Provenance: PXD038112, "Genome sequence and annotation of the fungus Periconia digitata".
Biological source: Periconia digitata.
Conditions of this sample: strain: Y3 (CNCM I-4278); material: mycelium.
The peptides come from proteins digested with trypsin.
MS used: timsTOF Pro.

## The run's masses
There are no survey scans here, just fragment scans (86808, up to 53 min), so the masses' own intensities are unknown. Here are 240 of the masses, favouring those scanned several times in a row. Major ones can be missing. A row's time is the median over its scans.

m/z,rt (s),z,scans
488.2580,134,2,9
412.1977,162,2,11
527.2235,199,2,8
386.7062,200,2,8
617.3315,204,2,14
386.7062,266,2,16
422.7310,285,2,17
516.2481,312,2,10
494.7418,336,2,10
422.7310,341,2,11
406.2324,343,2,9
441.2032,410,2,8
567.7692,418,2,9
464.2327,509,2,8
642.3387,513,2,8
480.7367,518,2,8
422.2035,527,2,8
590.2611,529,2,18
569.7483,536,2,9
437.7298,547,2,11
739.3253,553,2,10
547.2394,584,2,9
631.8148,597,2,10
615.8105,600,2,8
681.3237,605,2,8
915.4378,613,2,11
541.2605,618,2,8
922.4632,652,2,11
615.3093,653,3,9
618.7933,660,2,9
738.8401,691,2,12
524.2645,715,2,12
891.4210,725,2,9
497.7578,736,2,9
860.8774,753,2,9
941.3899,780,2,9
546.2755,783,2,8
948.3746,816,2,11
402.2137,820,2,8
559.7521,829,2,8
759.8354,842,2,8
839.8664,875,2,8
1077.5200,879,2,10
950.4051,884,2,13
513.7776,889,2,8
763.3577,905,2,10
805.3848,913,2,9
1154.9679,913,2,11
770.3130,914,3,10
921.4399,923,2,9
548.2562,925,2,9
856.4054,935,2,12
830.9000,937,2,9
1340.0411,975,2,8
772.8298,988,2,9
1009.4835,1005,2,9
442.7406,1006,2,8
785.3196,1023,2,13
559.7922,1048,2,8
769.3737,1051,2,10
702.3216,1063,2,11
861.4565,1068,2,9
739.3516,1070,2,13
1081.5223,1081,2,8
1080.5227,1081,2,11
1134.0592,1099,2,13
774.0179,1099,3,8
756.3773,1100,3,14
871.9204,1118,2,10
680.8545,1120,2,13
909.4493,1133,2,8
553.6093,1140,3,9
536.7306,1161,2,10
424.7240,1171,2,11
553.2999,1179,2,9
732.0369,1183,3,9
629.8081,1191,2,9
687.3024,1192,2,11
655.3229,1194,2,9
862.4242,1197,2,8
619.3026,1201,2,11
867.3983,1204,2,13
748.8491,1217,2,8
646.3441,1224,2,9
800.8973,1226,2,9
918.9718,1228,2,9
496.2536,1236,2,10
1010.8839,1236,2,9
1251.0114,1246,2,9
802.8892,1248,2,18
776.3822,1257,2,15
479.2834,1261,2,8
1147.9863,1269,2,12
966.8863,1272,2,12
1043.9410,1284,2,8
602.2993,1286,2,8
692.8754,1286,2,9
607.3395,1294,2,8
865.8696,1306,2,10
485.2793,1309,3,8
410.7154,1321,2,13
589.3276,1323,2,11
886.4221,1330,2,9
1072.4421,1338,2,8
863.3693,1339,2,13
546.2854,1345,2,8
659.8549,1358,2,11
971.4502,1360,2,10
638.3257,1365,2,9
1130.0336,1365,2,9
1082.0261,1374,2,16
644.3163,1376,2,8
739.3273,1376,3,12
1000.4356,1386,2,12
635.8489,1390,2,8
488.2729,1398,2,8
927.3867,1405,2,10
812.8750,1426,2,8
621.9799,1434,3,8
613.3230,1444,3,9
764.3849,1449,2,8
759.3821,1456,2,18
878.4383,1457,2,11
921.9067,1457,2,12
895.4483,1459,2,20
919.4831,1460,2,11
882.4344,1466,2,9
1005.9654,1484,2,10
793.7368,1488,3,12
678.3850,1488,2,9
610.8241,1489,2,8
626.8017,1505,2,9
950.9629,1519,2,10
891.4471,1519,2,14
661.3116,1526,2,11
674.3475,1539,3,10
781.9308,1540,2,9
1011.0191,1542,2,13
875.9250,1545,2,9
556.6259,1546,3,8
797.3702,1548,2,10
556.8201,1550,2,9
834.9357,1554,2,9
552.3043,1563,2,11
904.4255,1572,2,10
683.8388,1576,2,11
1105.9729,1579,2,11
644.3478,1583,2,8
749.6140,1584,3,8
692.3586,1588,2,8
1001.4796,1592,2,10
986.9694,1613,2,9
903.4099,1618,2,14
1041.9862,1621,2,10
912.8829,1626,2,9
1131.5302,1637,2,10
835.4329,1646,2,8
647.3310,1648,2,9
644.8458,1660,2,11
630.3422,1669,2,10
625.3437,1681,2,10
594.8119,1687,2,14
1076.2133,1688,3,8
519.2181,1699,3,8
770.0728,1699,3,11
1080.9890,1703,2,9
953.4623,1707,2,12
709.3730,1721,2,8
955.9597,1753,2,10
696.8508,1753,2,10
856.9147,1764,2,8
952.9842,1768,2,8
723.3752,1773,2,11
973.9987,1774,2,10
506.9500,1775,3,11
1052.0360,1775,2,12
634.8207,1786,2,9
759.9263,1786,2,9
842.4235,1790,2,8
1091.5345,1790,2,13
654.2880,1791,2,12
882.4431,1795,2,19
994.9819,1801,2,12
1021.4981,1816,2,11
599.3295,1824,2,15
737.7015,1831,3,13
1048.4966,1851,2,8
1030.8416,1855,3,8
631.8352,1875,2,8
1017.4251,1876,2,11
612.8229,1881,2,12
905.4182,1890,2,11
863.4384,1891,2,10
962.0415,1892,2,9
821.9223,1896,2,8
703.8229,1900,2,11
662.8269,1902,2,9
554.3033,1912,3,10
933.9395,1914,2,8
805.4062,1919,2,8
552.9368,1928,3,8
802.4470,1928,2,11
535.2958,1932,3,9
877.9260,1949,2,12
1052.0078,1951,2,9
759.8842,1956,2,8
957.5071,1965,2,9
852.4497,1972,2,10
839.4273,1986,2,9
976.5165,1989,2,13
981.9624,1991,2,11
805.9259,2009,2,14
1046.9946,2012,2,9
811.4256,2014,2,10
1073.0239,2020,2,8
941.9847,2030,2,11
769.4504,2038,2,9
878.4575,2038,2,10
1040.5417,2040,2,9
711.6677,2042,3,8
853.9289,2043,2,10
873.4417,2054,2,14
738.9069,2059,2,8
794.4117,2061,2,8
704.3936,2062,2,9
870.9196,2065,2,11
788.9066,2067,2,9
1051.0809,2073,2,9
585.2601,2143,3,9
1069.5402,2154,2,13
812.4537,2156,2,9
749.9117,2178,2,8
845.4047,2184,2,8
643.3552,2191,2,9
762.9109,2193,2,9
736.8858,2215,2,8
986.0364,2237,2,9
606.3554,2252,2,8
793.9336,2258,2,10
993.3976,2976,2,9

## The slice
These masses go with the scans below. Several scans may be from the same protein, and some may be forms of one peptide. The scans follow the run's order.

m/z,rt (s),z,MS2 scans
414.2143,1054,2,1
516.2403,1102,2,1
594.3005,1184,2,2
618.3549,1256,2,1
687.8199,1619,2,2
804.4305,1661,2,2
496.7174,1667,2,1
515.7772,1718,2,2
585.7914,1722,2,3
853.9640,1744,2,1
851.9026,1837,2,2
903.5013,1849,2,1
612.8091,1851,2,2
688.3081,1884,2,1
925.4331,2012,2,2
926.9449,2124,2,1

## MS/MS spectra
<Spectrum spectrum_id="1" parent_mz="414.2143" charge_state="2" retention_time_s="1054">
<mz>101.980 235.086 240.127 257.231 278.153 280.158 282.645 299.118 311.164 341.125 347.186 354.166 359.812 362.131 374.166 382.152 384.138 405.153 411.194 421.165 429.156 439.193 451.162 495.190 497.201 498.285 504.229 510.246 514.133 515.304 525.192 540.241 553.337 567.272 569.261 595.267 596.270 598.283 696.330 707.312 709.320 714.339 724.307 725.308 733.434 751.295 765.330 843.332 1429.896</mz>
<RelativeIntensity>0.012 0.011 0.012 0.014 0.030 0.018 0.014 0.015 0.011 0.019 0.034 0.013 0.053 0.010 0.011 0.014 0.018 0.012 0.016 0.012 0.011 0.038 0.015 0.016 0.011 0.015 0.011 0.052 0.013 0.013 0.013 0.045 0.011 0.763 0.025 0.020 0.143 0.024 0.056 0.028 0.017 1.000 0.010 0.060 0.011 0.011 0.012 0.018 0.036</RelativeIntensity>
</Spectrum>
Peak assignments: {"y3": 347.186, "y4": 510.246, "y5": 567.272, "y6": 714.339, "y6-H2O": 696.330}
Interpretation: IFGYAEK
ID confidence: 0.90
From: NAD-dependent epimerase/dehydratase domain-containing protein (PDIGIT_LOCUS13286, A0A9W4XW06)

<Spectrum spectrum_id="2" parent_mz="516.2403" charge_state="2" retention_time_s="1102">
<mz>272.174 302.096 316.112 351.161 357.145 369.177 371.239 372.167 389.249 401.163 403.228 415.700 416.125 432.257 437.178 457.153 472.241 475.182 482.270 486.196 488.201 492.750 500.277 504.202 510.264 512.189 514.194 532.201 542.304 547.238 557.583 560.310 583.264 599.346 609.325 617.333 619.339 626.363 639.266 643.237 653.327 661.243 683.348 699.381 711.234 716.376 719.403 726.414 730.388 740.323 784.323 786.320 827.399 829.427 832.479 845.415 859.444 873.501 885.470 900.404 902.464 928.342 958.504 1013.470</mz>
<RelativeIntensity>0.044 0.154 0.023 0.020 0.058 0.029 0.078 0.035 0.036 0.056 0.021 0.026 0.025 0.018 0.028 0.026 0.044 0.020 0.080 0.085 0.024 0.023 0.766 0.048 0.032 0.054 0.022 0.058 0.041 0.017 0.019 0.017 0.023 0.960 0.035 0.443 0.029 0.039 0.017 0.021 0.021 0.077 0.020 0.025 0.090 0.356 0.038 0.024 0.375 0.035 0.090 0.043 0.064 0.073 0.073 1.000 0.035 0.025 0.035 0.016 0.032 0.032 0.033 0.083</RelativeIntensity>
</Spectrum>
Peak assignments: {"y2": 272.174, "y3": 371.239, "y4": 500.277, "y5": 599.346, "y6": 730.388, "y7": 845.415, "b3": 302.096, "b5": 532.201, "b6": 661.243, "y4-H2O": 482.270, "y7-H2O": 827.399, "b5-H2O": 514.194, "b6-H2O": 643.237, "int(EDMV)": 475.182}
Interpretation: GEDMVEVPR
ID confidence: 0.99
From: NAD-dependent epimerase/dehydratase domain-containing protein (PDIGIT_LOCUS13286, A0A9W4XW06)

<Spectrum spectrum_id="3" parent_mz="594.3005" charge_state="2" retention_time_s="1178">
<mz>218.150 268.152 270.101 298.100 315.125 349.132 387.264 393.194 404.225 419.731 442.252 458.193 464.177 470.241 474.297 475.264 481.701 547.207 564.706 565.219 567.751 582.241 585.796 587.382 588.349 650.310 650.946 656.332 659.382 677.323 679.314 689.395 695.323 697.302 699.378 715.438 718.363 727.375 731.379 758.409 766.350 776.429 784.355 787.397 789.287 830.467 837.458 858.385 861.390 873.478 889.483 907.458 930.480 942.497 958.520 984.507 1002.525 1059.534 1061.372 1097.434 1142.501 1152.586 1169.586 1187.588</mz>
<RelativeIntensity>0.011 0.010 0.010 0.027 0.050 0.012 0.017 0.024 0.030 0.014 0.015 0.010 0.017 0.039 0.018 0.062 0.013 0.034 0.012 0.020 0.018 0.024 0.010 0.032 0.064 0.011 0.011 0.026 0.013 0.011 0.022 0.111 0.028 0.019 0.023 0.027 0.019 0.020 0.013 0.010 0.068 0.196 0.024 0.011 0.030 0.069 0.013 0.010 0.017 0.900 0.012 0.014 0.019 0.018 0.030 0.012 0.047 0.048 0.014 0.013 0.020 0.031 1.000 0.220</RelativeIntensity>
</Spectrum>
Peak assignments: {"y2": 218.150, "y3": 404.225, "y4": 475.264, "y5": 588.349, "y6": 689.395, "y7": 776.429, "y8": 873.478, "y9": 1002.525, "y10": 1059.534, "b3": 315.125, "y7-H2O": 758.409, "y9-H2O": 984.507, "b3-NH3": 298.100, "b6-H2O": 582.241, "b7-H2O": 695.323, "prec-NH3²⁺": 585.796}
Interpretation: QGEPSTIAWAK
ID confidence: 0.99
From: NAD-dependent epimerase/dehydratase domain-containing protein (PDIGIT_LOCUS13286, A0A9W4XW06)

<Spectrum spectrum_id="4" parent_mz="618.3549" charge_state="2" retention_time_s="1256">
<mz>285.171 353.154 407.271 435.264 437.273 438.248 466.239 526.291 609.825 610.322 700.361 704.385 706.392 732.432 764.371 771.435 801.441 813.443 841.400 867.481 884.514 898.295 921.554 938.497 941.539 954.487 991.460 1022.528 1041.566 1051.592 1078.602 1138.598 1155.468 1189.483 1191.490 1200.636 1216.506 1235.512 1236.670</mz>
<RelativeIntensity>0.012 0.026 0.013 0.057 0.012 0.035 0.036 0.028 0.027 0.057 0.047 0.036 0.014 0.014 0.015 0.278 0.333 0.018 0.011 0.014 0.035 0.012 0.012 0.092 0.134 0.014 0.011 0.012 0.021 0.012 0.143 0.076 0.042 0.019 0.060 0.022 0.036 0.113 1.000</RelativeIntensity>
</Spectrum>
Peak assignments: {"y6": 704.385, "y7": 801.441, "y8": 938.497, "y9": 1051.592, "y9²⁺": 526.291, "b4": 435.264, "b7": 732.432, "a4": 407.271}
Interpretation: ALLHPSIISER
ID confidence: 0.99
From: NAD-dependent epimerase/dehydratase domain-containing protein (PDIGIT_LOCUS13286, A0A9W4XW06)

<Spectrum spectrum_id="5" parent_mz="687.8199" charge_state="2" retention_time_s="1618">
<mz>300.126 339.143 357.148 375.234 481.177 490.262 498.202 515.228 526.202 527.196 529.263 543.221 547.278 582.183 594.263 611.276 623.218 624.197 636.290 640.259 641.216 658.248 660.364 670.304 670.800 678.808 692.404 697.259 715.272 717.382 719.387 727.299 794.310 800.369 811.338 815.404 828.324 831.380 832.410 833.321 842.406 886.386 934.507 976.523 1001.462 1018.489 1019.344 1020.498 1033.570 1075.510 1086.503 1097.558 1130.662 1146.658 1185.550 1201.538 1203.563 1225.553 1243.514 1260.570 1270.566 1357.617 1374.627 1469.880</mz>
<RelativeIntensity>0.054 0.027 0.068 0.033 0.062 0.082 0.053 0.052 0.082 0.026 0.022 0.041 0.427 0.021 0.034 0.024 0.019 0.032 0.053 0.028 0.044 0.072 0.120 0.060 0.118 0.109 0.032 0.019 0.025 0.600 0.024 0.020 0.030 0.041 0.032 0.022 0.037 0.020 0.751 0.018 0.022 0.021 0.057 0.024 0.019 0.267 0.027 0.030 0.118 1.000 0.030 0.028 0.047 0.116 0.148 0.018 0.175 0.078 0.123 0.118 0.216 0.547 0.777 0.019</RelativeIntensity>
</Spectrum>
Peak assignments: {"y3": 375.234, "y4": 490.262, "y5": 547.278, "y6": 660.364, "y7": 717.382, "y8": 832.410, "y9": 1018.489, "y10": 1075.510, "y11": 1203.563, "y12": 1260.570, "b3": 300.126, "b4": 357.148, "b5": 543.221, "b6": 658.248, "b7": 715.272, "y5-H2O": 529.263, "y9-NH3": 1001.462, "y11-H2O": 1185.550, "b4-H2O": 339.143, "b5-NH3": 526.202, "b6-NH3": 641.216, "b7-H2O": 697.259, "b8-NH3": 811.338, "a5": 515.228, "prec-H2O²⁺": 678.808, "prec": 1374.627}
Interpretation: NGQGWDGLGDSIR
ID confidence: 0.99
From: NAD-dependent epimerase/dehydratase domain-containing protein (PDIGIT_LOCUS13286, A0A9W4XW06)

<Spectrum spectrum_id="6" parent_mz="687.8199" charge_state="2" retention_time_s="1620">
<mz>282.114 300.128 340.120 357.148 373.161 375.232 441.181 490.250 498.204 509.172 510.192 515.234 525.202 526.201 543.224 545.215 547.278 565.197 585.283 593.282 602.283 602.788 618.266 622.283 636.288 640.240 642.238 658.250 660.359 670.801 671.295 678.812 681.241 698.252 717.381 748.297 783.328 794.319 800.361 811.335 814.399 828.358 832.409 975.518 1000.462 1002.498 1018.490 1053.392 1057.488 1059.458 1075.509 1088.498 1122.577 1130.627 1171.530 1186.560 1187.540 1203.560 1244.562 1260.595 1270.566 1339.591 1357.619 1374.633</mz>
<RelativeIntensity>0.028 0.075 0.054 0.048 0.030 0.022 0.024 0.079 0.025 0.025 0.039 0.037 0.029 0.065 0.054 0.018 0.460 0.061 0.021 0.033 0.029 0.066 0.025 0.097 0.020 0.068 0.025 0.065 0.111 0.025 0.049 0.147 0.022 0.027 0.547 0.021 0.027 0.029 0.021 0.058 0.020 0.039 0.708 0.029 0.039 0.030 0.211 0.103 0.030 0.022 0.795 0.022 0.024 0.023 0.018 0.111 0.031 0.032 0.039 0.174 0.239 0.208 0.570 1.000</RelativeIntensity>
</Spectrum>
The same precursor as scan 5 and at about the same time. Recurring here: scan 5's y5, y6, y7, y8, y9, y10, y11 and y12.
Peak assignments: {"y3": 375.232, "y4": 490.250, "y5": 547.278, "y6": 660.359, "y7": 717.381, "y8": 832.409, "y9": 1018.490, "y10": 1075.509, "y11": 1203.560, "y11²⁺": 602.283, "y12": 1260.595, "b3": 300.128, "b4": 357.148, "b5": 543.224, "b6": 658.250, "b8": 828.358, "y8-H2O": 814.399, "y9-H2O": 1000.462, "y10-H2O": 1057.488, "y11-H2O²⁺": 593.282, "y12-NH3²⁺": 622.283, "b3-H2O": 282.114, "b4-NH3": 340.120, "b5-NH3": 526.201, "b6-H2O": 640.240, "b7-NH3": 698.252, "b8-NH3": 811.335, "a5": 515.234, "a8": 800.361, "prec-H2O²⁺": 678.812, "prec": 1374.633}
Interpretation: NGQGWDGLGDSIR
ID confidence: 0.99
From: NAD-dependent epimerase/dehydratase domain-containing protein (PDIGIT_LOCUS13286, A0A9W4XW06)

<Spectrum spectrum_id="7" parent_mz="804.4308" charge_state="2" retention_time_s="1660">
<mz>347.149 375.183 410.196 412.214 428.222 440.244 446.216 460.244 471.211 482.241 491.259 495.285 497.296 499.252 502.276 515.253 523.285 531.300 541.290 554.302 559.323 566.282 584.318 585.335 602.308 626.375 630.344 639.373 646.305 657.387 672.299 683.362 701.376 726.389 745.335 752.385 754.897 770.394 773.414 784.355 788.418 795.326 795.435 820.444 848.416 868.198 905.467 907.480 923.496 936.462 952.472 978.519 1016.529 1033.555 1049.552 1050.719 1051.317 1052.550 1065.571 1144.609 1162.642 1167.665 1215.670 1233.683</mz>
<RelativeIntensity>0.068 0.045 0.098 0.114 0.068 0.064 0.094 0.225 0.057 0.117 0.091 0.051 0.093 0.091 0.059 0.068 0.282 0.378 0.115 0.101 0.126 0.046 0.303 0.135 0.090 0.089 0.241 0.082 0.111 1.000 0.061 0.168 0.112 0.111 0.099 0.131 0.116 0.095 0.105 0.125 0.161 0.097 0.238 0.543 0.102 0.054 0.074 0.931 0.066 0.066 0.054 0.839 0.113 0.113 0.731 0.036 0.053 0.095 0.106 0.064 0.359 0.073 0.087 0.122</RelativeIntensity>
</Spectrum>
Peak assignments: {"y6": 657.387, "y7": 820.444, "y8": 907.480, "y9": 978.519, "y10": 1049.552, "y11": 1162.642, "y12": 1233.683, "y15²⁺": 754.897, "b4": 375.183, "b5": 446.216, "b7": 630.344, "b8": 701.376, "b9": 788.418, "y6-H2O": 639.373, "y11-H2O": 1144.609, "y12-H2O": 1215.670, "b6-H2O": 541.290, "b8-H2O": 683.362, "b9-H2O": 770.394, "prec-H2O²⁺": 795.435, "int(PSIN)": 412.214}
Interpretation: VTSSALAASYPSINVK
ID confidence: 0.99
From: NAD-dependent epimerase/dehydratase domain-containing protein (PDIGIT_LOCUS13286, A0A9W4XW06)

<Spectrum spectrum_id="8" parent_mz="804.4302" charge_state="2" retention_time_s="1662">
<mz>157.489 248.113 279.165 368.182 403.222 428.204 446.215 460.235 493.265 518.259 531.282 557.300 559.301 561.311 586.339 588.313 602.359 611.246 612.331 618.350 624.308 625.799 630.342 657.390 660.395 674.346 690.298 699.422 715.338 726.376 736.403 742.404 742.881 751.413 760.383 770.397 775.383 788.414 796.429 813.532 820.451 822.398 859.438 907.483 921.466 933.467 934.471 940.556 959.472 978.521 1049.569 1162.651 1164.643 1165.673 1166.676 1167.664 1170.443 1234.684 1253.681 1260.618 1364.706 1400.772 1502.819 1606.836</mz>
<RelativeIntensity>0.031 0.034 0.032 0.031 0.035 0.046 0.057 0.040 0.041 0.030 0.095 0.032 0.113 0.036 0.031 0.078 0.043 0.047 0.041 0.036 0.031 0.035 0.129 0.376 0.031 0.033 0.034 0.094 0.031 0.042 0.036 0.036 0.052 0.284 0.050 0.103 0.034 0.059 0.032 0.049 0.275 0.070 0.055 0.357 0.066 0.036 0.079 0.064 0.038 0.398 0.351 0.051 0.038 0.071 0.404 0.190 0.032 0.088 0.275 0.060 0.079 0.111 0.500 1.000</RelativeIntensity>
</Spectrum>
The same precursor as scan 7 and at about the same time. The peaks in common include scan 7's b7, b9, y6, y7, y8, y9, y10 and y11.
Peak assignments: {"y6": 657.390, "y7": 820.451, "y8": 907.483, "y9": 978.521, "y10": 1049.569, "y11": 1162.651, "b6": 559.301, "b7": 630.342, "b9": 788.414, "b7-H2O": 612.331, "b9-H2O": 770.397, "b10-H2O": 933.467}
Interpretation: VTSSALAASYPSINVK
ID confidence: 0.90
From: NAD-dependent epimerase/dehydratase domain-containing protein (PDIGIT_LOCUS13286, A0A9W4XW06)

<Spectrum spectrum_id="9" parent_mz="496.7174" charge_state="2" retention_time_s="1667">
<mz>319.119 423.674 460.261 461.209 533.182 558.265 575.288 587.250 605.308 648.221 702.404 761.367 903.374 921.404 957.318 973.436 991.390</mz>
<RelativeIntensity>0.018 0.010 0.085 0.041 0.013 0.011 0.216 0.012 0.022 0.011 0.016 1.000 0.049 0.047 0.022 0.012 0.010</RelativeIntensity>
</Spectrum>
Peak assignments: {"y3": 460.261, "y4": 575.288, "y5": 761.367, "y6": 921.404, "y6²⁺": 461.209, "b4": 533.182, "y4-NH3": 558.265, "int(C[Carbamidomethyl]WDW)": 648.221}
Interpretation: AC[Carbamidomethyl]WDWVR
ID confidence: 0.99
From: NAD-dependent epimerase/dehydratase domain-containing protein (PDIGIT_LOCUS13286, A0A9W4XW06)

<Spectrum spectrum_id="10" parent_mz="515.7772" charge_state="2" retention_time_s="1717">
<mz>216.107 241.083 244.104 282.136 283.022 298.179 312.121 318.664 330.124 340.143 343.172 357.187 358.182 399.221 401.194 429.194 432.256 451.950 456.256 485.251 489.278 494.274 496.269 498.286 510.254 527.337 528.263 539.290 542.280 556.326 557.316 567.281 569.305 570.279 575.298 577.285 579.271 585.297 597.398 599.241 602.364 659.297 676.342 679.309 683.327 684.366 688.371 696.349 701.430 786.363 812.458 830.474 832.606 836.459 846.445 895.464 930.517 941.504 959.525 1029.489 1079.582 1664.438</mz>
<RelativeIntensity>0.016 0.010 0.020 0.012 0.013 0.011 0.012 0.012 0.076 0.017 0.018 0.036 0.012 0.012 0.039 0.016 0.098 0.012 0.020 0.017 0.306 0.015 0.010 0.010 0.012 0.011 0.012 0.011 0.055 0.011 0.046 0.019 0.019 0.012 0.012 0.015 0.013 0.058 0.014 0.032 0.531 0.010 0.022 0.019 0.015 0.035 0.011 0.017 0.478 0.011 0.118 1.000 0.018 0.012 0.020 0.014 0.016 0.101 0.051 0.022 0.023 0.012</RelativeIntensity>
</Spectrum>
Peak assignments: {"y3": 432.256, "y4": 489.278, "y5": 602.364, "y6": 701.430, "y7": 830.474, "y8": 959.525, "b3": 330.124, "b4": 429.194, "b5": 542.280, "y7-H2O": 812.458, "y8-H2O": 941.504, "b3-H2O": 312.121, "int(GWV)": 343.172, "int(LGW)": 357.187, "int(EVLG)": 399.221, "int(VLGW)": 456.256}
Interpretation: AEEVLGWVK
ID confidence: 0.99
From: NAD-dependent epimerase/dehydratase domain-containing protein (PDIGIT_LOCUS13286, A0A9W4XW06)

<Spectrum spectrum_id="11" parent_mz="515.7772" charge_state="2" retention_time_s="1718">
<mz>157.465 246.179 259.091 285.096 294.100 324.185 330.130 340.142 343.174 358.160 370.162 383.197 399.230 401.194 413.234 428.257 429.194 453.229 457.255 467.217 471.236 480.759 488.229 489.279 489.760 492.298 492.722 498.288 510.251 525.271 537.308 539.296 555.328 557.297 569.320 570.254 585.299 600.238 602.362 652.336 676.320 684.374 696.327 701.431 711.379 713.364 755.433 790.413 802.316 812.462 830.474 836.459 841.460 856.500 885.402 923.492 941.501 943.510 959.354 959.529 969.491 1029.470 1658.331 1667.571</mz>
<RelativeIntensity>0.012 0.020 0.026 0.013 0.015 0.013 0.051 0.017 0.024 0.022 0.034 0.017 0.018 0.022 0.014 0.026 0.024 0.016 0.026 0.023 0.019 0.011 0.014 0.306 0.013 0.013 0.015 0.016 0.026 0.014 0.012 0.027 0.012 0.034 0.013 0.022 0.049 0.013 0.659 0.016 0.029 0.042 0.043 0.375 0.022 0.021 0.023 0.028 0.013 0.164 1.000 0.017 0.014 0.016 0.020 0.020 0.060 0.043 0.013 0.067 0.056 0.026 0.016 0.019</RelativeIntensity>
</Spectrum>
Same precursor as scan 10 and at about the same time. Shared peaks include that scan's b3, b4, y4, y5, y6, y7 and y8.
Peak assignments: {"y2": 246.179, "y4": 489.279, "y5": 602.362, "y6": 701.431, "y7": 830.474, "y8": 959.529, "b3": 330.130, "b4": 429.194, "y7-H2O": 812.462, "y8-H2O": 941.501, "int(EE)": 259.091, "int(GWV)": 343.174, "int(EEV)": 358.160}
Interpretation: AEEVLGWVK
ID confidence: 0.99
From: NAD-dependent epimerase/dehydratase domain-containing protein (PDIGIT_LOCUS13286, A0A9W4XW06)

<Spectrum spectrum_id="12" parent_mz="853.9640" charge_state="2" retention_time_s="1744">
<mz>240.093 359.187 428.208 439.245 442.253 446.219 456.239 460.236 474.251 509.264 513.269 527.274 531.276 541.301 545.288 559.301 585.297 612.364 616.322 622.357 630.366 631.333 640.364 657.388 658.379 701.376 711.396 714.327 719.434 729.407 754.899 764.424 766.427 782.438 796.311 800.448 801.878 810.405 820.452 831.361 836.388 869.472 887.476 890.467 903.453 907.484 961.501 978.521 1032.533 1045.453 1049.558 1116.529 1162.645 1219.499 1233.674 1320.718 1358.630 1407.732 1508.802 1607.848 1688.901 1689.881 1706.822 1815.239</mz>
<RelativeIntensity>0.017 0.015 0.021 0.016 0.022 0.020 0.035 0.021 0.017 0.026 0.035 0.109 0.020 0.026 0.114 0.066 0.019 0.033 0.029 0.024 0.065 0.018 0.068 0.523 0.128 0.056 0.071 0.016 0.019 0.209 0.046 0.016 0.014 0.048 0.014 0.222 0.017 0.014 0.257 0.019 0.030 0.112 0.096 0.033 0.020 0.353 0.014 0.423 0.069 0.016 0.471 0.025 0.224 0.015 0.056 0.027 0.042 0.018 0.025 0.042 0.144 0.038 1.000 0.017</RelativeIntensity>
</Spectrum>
Relative to scan 7, the neutral mass is about 99.07 Da heavier. Shared peaks include scan 7's y6, y7, y8, y9, y10, y11, y12 and y15²⁺. Shifted by that mass: scan 7's b4 to 474.251 (b5 here), b5 to 545.288 (b6 here), b7 to 729.407 (b8 here), b8 to 800.448 (b9 here), b9 to 887.476 (b10 here).
Peak assignments: {"y6": 657.388, "y7": 820.452, "y8": 907.484, "y9": 978.521, "y10": 1049.558, "y11": 1162.645, "y12": 1233.674, "y13": 1320.718, "y14": 1407.732, "y15": 1508.802, "y15²⁺": 754.899, "y16": 1607.848, "b5": 474.251, "b6": 545.288, "b7": 658.379, "b8": 729.407, "b9": 800.448, "b10": 887.476, "y8-NH3": 890.467, "y9-NH3": 961.501, "b5-H2O": 456.239, "b6-H2O": 527.274, "b7-H2O": 640.364, "b8-H2O": 711.396, "b9-H2O": 782.438, "b10-H2O": 869.472, "b11-H2O": 1032.533}
Interpretation: VVTSSALAASYPSINVK
ID confidence: 0.99
From: NAD-dependent epimerase/dehydratase domain-containing protein (PDIGIT_LOCUS13286, A0A9W4XW06)

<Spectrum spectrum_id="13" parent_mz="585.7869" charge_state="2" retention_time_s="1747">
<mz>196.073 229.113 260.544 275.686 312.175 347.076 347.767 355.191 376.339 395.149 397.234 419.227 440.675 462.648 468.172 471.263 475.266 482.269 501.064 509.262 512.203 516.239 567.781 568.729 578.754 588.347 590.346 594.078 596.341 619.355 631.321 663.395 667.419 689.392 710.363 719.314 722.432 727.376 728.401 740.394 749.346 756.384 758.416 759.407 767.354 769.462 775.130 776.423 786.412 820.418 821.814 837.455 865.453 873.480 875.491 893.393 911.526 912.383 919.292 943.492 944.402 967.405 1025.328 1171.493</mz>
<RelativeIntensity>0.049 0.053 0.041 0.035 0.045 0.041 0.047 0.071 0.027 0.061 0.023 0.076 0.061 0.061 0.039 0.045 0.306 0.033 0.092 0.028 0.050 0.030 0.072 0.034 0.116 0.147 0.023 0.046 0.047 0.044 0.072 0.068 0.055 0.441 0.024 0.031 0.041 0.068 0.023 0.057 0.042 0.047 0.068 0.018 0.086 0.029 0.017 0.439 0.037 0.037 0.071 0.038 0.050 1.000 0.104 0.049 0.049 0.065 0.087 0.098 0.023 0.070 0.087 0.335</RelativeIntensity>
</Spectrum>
Relative to scan 3, the neutral mass is about 17.03 Da lighter. Recurring here: that scan's y4, y5, y6, y7 and y8.
Peak assignments: {"y4": 475.266, "y5": 588.347, "y6": 689.392, "y7": 776.423, "y8": 873.480, "b4": 395.149, "b8": 767.354, "y7-H2O": 758.416, "y7-NH3": 759.407, "b8-H2O": 749.346}
Interpretation: [Gln->pyro-Glu]-QGEPSTIAWAK
ID confidence: 0.99
From: NAD-dependent epimerase/dehydratase domain-containing protein (PDIGIT_LOCUS13286, A0A9W4XW06)

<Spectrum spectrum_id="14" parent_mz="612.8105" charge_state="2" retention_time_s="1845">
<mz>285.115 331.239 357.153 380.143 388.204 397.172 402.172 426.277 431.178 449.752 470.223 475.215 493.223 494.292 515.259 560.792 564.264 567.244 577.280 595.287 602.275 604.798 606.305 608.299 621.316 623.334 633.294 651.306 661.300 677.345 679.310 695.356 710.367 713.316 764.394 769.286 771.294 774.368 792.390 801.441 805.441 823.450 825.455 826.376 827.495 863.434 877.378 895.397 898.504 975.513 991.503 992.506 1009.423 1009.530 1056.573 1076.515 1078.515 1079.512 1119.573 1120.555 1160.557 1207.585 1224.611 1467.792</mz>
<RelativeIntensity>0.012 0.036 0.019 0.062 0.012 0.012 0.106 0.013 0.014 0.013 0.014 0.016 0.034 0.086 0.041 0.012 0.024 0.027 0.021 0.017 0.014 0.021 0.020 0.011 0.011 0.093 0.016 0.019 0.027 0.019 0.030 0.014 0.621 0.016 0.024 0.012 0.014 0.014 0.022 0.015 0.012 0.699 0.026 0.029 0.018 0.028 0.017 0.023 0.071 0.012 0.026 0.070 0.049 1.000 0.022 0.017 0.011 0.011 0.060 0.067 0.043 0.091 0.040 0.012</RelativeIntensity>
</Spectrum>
Peak assignments: {"y4": 494.292, "y5": 623.334, "y6": 710.367, "y7": 823.450, "y8": 1009.530, "b3": 402.172, "b4": 515.259, "b9": 1078.515, "y5-NH3": 606.305, "y7-H2O": 805.441, "y8-H2O": 991.503, "y8-NH3": 992.506, "y9-H2O": 1119.573, "y9-NH3": 1120.555, "y9-NH3²⁺": 560.792, "b6-H2O": 713.316, "b7-NH3": 877.378, "prec": 1224.611, "int(SEY)": 380.143, "int(LSEY)": 493.223, "b9 iso1": 1079.512}
Interpretation: SQWLSEYLAK
ID confidence: 0.99
From: NAD-dependent epimerase/dehydratase domain-containing protein (PDIGIT_LOCUS13286, A0A9W4XW06)

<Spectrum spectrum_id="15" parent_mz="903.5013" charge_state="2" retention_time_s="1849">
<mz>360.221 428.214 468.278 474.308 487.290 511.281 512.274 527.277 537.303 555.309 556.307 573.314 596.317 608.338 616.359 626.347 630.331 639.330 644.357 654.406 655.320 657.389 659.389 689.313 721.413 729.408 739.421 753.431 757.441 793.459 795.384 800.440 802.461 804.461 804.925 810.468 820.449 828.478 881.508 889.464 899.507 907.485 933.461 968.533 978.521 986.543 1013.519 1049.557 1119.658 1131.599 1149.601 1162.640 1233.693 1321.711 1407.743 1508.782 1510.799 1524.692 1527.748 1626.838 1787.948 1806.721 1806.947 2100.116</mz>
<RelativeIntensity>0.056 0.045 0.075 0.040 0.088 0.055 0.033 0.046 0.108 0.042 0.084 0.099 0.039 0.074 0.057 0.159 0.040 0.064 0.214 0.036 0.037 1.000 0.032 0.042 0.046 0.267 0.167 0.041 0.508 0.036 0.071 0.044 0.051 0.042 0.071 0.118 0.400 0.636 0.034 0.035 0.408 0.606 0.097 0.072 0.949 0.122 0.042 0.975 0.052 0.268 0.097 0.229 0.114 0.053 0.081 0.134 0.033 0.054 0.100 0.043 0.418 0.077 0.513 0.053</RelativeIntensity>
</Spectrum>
Against scan 12, this peptide measures about 99.07 Da heavier. Recurring here: scan 12's y7, y8, y9, y10, y11, y12, y14 and y15. Shifted by that mass: that scan's b5 to 573.314 (b6 here), b6 to 644.357 (b7 here), b7 to 757.441 (b8 here), b8 to 828.478 (b9 here), b9 to 899.507 (b10 here).
Peak assignments: {"y3": 360.221, "y6": 657.389, "y7": 820.449, "y8": 907.485, "y9": 978.521, "y10": 1049.557, "y11": 1162.640, "y12": 1233.693, "y14": 1407.743, "y15": 1508.782, "b6": 573.314, "b7": 644.357, "b8": 757.441, "b9": 828.478, "b10": 899.507, "b11": 986.543, "b12": 1149.601, "y8-H2O": 889.464, "y12-H2O²⁺": 608.338, "b5-H2O": 468.278, "b6-H2O": 555.309, "b7-H2O": 626.347, "b8-H2O": 739.421, "b9-H2O": 810.468, "b10-H2O": 881.508, "b11-H2O": 968.533, "b12-H2O": 1131.599, "a7": 616.359, "int(PSINV)": 511.281}
Interpretation: VVVTSSALAASYPSINVK
ID confidence: 0.99
From: NAD-dependent epimerase/dehydratase domain-containing protein (PDIGIT_LOCUS13286, A0A9W4XW06)

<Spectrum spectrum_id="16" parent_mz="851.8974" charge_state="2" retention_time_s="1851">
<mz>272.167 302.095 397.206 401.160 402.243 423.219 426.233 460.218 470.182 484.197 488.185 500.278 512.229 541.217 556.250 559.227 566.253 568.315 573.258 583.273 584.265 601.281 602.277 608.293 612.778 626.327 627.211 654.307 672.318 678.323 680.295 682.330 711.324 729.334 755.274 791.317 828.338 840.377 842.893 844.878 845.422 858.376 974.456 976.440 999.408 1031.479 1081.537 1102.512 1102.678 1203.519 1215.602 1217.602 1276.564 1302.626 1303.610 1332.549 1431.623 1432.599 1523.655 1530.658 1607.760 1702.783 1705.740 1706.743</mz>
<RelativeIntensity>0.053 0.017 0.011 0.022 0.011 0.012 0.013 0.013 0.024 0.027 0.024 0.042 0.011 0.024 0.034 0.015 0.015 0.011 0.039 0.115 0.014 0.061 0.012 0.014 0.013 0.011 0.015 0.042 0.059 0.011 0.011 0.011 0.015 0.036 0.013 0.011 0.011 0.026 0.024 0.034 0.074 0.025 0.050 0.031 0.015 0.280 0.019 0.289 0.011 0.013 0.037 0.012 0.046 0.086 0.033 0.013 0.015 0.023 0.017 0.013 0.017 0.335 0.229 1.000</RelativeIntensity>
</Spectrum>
Relative to scan 2, this peptide measures about 671.31 Da heavier. Recurring here: that scan's y2, y4 and y7. Moved by the same mass: scan 2's b5 to 1203.519 (b12 here), b6 to 1332.549 (b13 here).
Peak assignments: {"y2": 272.167, "y4": 500.278, "y7": 845.422, "y8": 974.456, "y9": 1031.479, "y10": 1102.512, "y11": 1215.602, "y11²⁺": 608.293, "y12": 1302.626, "b3": 302.095, "b4": 401.160, "b6": 601.281, "b7": 672.318, "b8": 729.334, "b9": 858.376, "b12": 1203.519, "b13": 1332.549, "b14": 1431.623, "b5-H2O": 470.182, "b6-H2O": 583.273, "b7-H2O": 654.307, "b8-H2O": 711.324, "b9-H2O": 840.377, "prec-H2O²⁺": 842.893, "prec": 1702.783}
Interpretation: ADDVSIAGEDMVEVPR
ID confidence: 0.99
From: NAD-dependent epimerase/dehydratase domain-containing protein (PDIGIT_LOCUS13286, A0A9W4XW06)

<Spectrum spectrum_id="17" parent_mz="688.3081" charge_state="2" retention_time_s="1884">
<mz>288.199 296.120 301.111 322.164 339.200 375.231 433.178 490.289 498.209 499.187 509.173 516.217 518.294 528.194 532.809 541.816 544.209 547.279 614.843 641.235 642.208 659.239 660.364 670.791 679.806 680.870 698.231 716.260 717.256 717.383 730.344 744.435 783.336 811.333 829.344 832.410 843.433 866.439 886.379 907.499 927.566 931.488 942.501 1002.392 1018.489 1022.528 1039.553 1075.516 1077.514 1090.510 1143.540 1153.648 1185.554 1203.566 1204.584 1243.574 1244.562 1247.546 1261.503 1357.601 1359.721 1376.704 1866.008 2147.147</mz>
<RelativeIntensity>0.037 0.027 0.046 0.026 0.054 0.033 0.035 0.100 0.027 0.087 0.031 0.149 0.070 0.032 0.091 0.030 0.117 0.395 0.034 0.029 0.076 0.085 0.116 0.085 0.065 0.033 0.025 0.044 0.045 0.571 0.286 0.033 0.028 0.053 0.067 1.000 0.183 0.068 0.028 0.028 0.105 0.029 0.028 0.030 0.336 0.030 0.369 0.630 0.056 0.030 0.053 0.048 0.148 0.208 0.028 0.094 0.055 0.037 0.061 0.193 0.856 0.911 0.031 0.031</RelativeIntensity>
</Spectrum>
Against scan 5, the neutral mass is about 0.98 Da heavier. Recurring here: that scan's y3, y5, y6, y7, y8, y9, y10 and y11. Shifted by that mass: scan 5's b3 to 301.111, b5 to 544.209, b6 to 659.239, b7 to 716.260.
Peak assignments: {"y2": 288.199, "y3": 375.231, "y5": 547.279, "y6": 660.364, "y7": 717.383, "y8": 832.410, "y9": 1018.489, "y10": 1075.516, "y11": 1203.566, "b3": 301.111, "b5": 544.209, "b6": 659.239, "b7": 716.260, "b8": 829.344, "y11-H2O": 1185.554, "y12-NH3": 1243.574, "b6-H2O": 641.235, "b6-NH3": 642.208, "b8-H2O": 811.333, "a5": 516.217, "prec-NH3²⁺": 679.806}
Interpretation: N[Deamidated]GQGWDGLGDSIR
ID confidence: 0.95
From: NAD-dependent epimerase/dehydratase domain-containing protein (PDIGIT_LOCUS13286, A0A9W4XW06)

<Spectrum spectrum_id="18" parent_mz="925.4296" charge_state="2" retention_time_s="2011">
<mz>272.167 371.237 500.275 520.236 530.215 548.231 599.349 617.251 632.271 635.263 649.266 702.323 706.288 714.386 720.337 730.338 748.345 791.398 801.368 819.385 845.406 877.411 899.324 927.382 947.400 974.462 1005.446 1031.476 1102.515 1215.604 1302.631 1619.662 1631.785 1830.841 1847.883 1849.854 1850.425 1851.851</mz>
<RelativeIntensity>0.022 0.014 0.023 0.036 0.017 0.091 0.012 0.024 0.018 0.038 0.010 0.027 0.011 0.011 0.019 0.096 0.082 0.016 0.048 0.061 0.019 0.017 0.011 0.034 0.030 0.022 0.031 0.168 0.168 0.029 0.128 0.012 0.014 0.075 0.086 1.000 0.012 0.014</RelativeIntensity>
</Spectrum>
Relative to scan 16, the neutral mass is about 147.06 Da heavier. Shared peaks include scan 16's y2, y4, y7, y8, y9, y10, y11 and y12. Shifted by that mass: scan 16's b4 to 548.231 (b5 here), b6 to 748.345 (b7 here), b7 to 819.385 (b8 here), b9 to 1005.446 (b10 here).
Peak assignments: {"y2": 272.167, "y3": 371.237, "y4": 500.275, "y5": 599.349, "y7": 845.406, "y8": 974.462, "y9": 1031.476, "y10": 1102.515, "y11": 1215.604, "y12": 1302.631, "b5": 548.231, "b6": 635.263, "b7": 748.345, "b8": 819.385, "b10": 1005.446, "b5-H2O": 530.215, "b6-H2O": 617.251, "b7-H2O": 730.338, "b8-H2O": 801.368, "a5": 520.236, "prec": 1849.854}
Interpretation: FADDVSIAGEDMVEVPR
ID confidence: 0.99
From: NAD-dependent epimerase/dehydratase domain-containing protein (PDIGIT_LOCUS13286, A0A9W4XW06)

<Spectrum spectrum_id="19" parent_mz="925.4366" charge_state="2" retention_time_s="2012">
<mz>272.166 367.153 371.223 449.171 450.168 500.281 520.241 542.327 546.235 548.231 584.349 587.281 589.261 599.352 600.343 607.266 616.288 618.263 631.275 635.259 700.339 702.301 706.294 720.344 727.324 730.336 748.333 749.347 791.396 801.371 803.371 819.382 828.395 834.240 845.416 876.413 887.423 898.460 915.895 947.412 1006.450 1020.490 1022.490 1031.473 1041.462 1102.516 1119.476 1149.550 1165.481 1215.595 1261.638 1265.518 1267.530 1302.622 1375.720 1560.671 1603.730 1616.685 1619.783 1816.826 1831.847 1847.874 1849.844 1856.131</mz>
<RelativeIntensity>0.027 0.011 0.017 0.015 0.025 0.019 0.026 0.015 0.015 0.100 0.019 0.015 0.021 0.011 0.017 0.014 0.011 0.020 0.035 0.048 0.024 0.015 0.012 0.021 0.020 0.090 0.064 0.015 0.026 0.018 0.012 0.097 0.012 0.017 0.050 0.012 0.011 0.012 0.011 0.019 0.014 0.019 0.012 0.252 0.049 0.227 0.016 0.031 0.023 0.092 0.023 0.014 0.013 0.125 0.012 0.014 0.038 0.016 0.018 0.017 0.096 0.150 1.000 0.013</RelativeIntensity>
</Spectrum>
Same precursor as scan 18 and at about the same time. Recurring here: that scan's y2, y4, y5, y7, y9, y10, y11 and y12.
Peak assignments: {"y2": 272.166, "y4": 500.281, "y5": 599.352, "y7": 845.416, "y9": 1031.473, "y10": 1102.516, "y11": 1215.595, "y12": 1302.622, "b4": 449.171, "b5": 548.231, "b6": 635.259, "b7": 748.333, "b8": 819.382, "b9": 876.413, "y7-NH3": 828.395, "b7-H2O": 730.336, "b8-H2O": 801.371, "b15-H2O": 1560.671, "a5": 520.241, "a6": 607.266, "prec": 1849.844}
Interpretation: FADDVSIAGEDMVEVPR
ID confidence: 0.99
From: NAD-dependent epimerase/dehydratase domain-containing protein (PDIGIT_LOCUS13286, A0A9W4XW06)

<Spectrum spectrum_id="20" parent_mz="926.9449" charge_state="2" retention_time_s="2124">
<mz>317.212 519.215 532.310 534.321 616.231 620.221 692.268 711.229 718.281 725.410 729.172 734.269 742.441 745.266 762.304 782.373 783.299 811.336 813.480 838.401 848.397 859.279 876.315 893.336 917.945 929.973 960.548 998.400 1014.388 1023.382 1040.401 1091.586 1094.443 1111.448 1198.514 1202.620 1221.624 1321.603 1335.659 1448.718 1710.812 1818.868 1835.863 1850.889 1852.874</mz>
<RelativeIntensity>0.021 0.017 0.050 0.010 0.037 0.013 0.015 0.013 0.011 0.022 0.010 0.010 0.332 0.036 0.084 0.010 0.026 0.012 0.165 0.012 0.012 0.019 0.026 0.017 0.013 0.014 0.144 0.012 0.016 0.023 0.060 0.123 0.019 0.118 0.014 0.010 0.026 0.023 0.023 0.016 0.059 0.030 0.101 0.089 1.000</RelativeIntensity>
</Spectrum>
Peak assignments: {"y3": 317.212, "y5": 532.310, "y7": 742.441, "y8": 813.480, "y9": 960.548, "y10": 1091.586, "y13": 1448.718, "y14²⁺": 782.373, "y15": 1710.812, "b5": 519.215, "b7": 762.304, "b8": 893.336, "b9": 1040.401, "b10": 1111.448, "y7-NH3": 725.410, "y11-H2O": 1202.620, "b6-NH3": 616.231, "b7-NH3": 745.266, "b8-NH3": 876.315, "b9-NH3": 1023.382, "prec-H2O²⁺": 917.945, "prec": 1852.874}
Interpretation: AAFDNNEMFAPLSQGIK
ID confidence: 0.99
From: NAD-dependent epimerase/dehydratase domain-containing protein (PDIGIT_LOCUS13286, A0A9W4XW06)

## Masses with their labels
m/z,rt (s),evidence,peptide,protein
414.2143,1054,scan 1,IFGYAEK,NAD-dependent epimerase/dehydratase domain-containing protein (A0A9W4XW06)
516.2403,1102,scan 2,GEDMVEVPR,NAD-dependent epimerase/dehydratase domain-containing protein (A0A9W4XW06)
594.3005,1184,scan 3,QGEPSTIAWAK,NAD-dependent epimerase/dehydratase domain-containing protein (A0A9W4XW06)
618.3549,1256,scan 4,ALLHPSIISER,NAD-dependent epimerase/dehydratase domain-containing protein (A0A9W4XW06)
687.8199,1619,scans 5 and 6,NGQGWDGLGDSIR,NAD-dependent epimerase/dehydratase domain-containing protein (A0A9W4XW06)
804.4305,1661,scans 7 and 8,VTSSALAASYPSINVK,NAD-dependent epimerase/dehydratase domain-containing protein (A0A9W4XW06)
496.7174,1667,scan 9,AC[Carbamidomethyl]WDWVR,NAD-dependent epimerase/dehydratase domain-containing protein (A0A9W4XW06)
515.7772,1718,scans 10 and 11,AEEVLGWVK,NAD-dependent epimerase/dehydratase domain-containing protein (A0A9W4XW06)
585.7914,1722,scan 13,[Gln->pyro-Glu]-QGEPSTIAWAK,NAD-dependent epimerase/dehydratase domain-containing protein (A0A9W4XW06)
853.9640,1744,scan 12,VVTSSALAASYPSINVK,NAD-dependent epimerase/dehydratase domain-containing protein (A0A9W4XW06)
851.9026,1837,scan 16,ADDVSIAGEDMVEVPR,NAD-dependent epimerase/dehydratase domain-containing protein (A0A9W4XW06)
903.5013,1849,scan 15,VVVTSSALAASYPSINVK,NAD-dependent epimerase/dehydratase domain-containing protein (A0A9W4XW06)
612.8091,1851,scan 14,SQWLSEYLAK,NAD-dependent epimerase/dehydratase domain-containing protein (A0A9W4XW06)
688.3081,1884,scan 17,N[Deamidated]GQGWDGLGDSIR,NAD-dependent epimerase/dehydratase domain-containing protein (A0A9W4XW06)
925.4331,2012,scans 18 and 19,FADDVSIAGEDMVEVPR,NAD-dependent epimerase/dehydratase domain-containing protein (A0A9W4XW06)
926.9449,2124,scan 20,AAFDNNEMFAPLSQGIK,NAD-dependent epimerase/dehydratase domain-containing protein (A0A9W4XW06)

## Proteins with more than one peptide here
- Scans 1, 2, 3, 4, 5, 6, 7, 8, 9, 10, 11, 12, 13, 14, 15, 16, 17, 18, 19 and 20: 14 peptides of NAD-dependent epimerase/dehydratase domain-containing protein (PDIGIT_LOCUS13286, A0A9W4XW06). These scans cover residues 51-60, 130-147, 186-192, 218-245, 262-279, 298-314 and 317-338 of its 345 residues.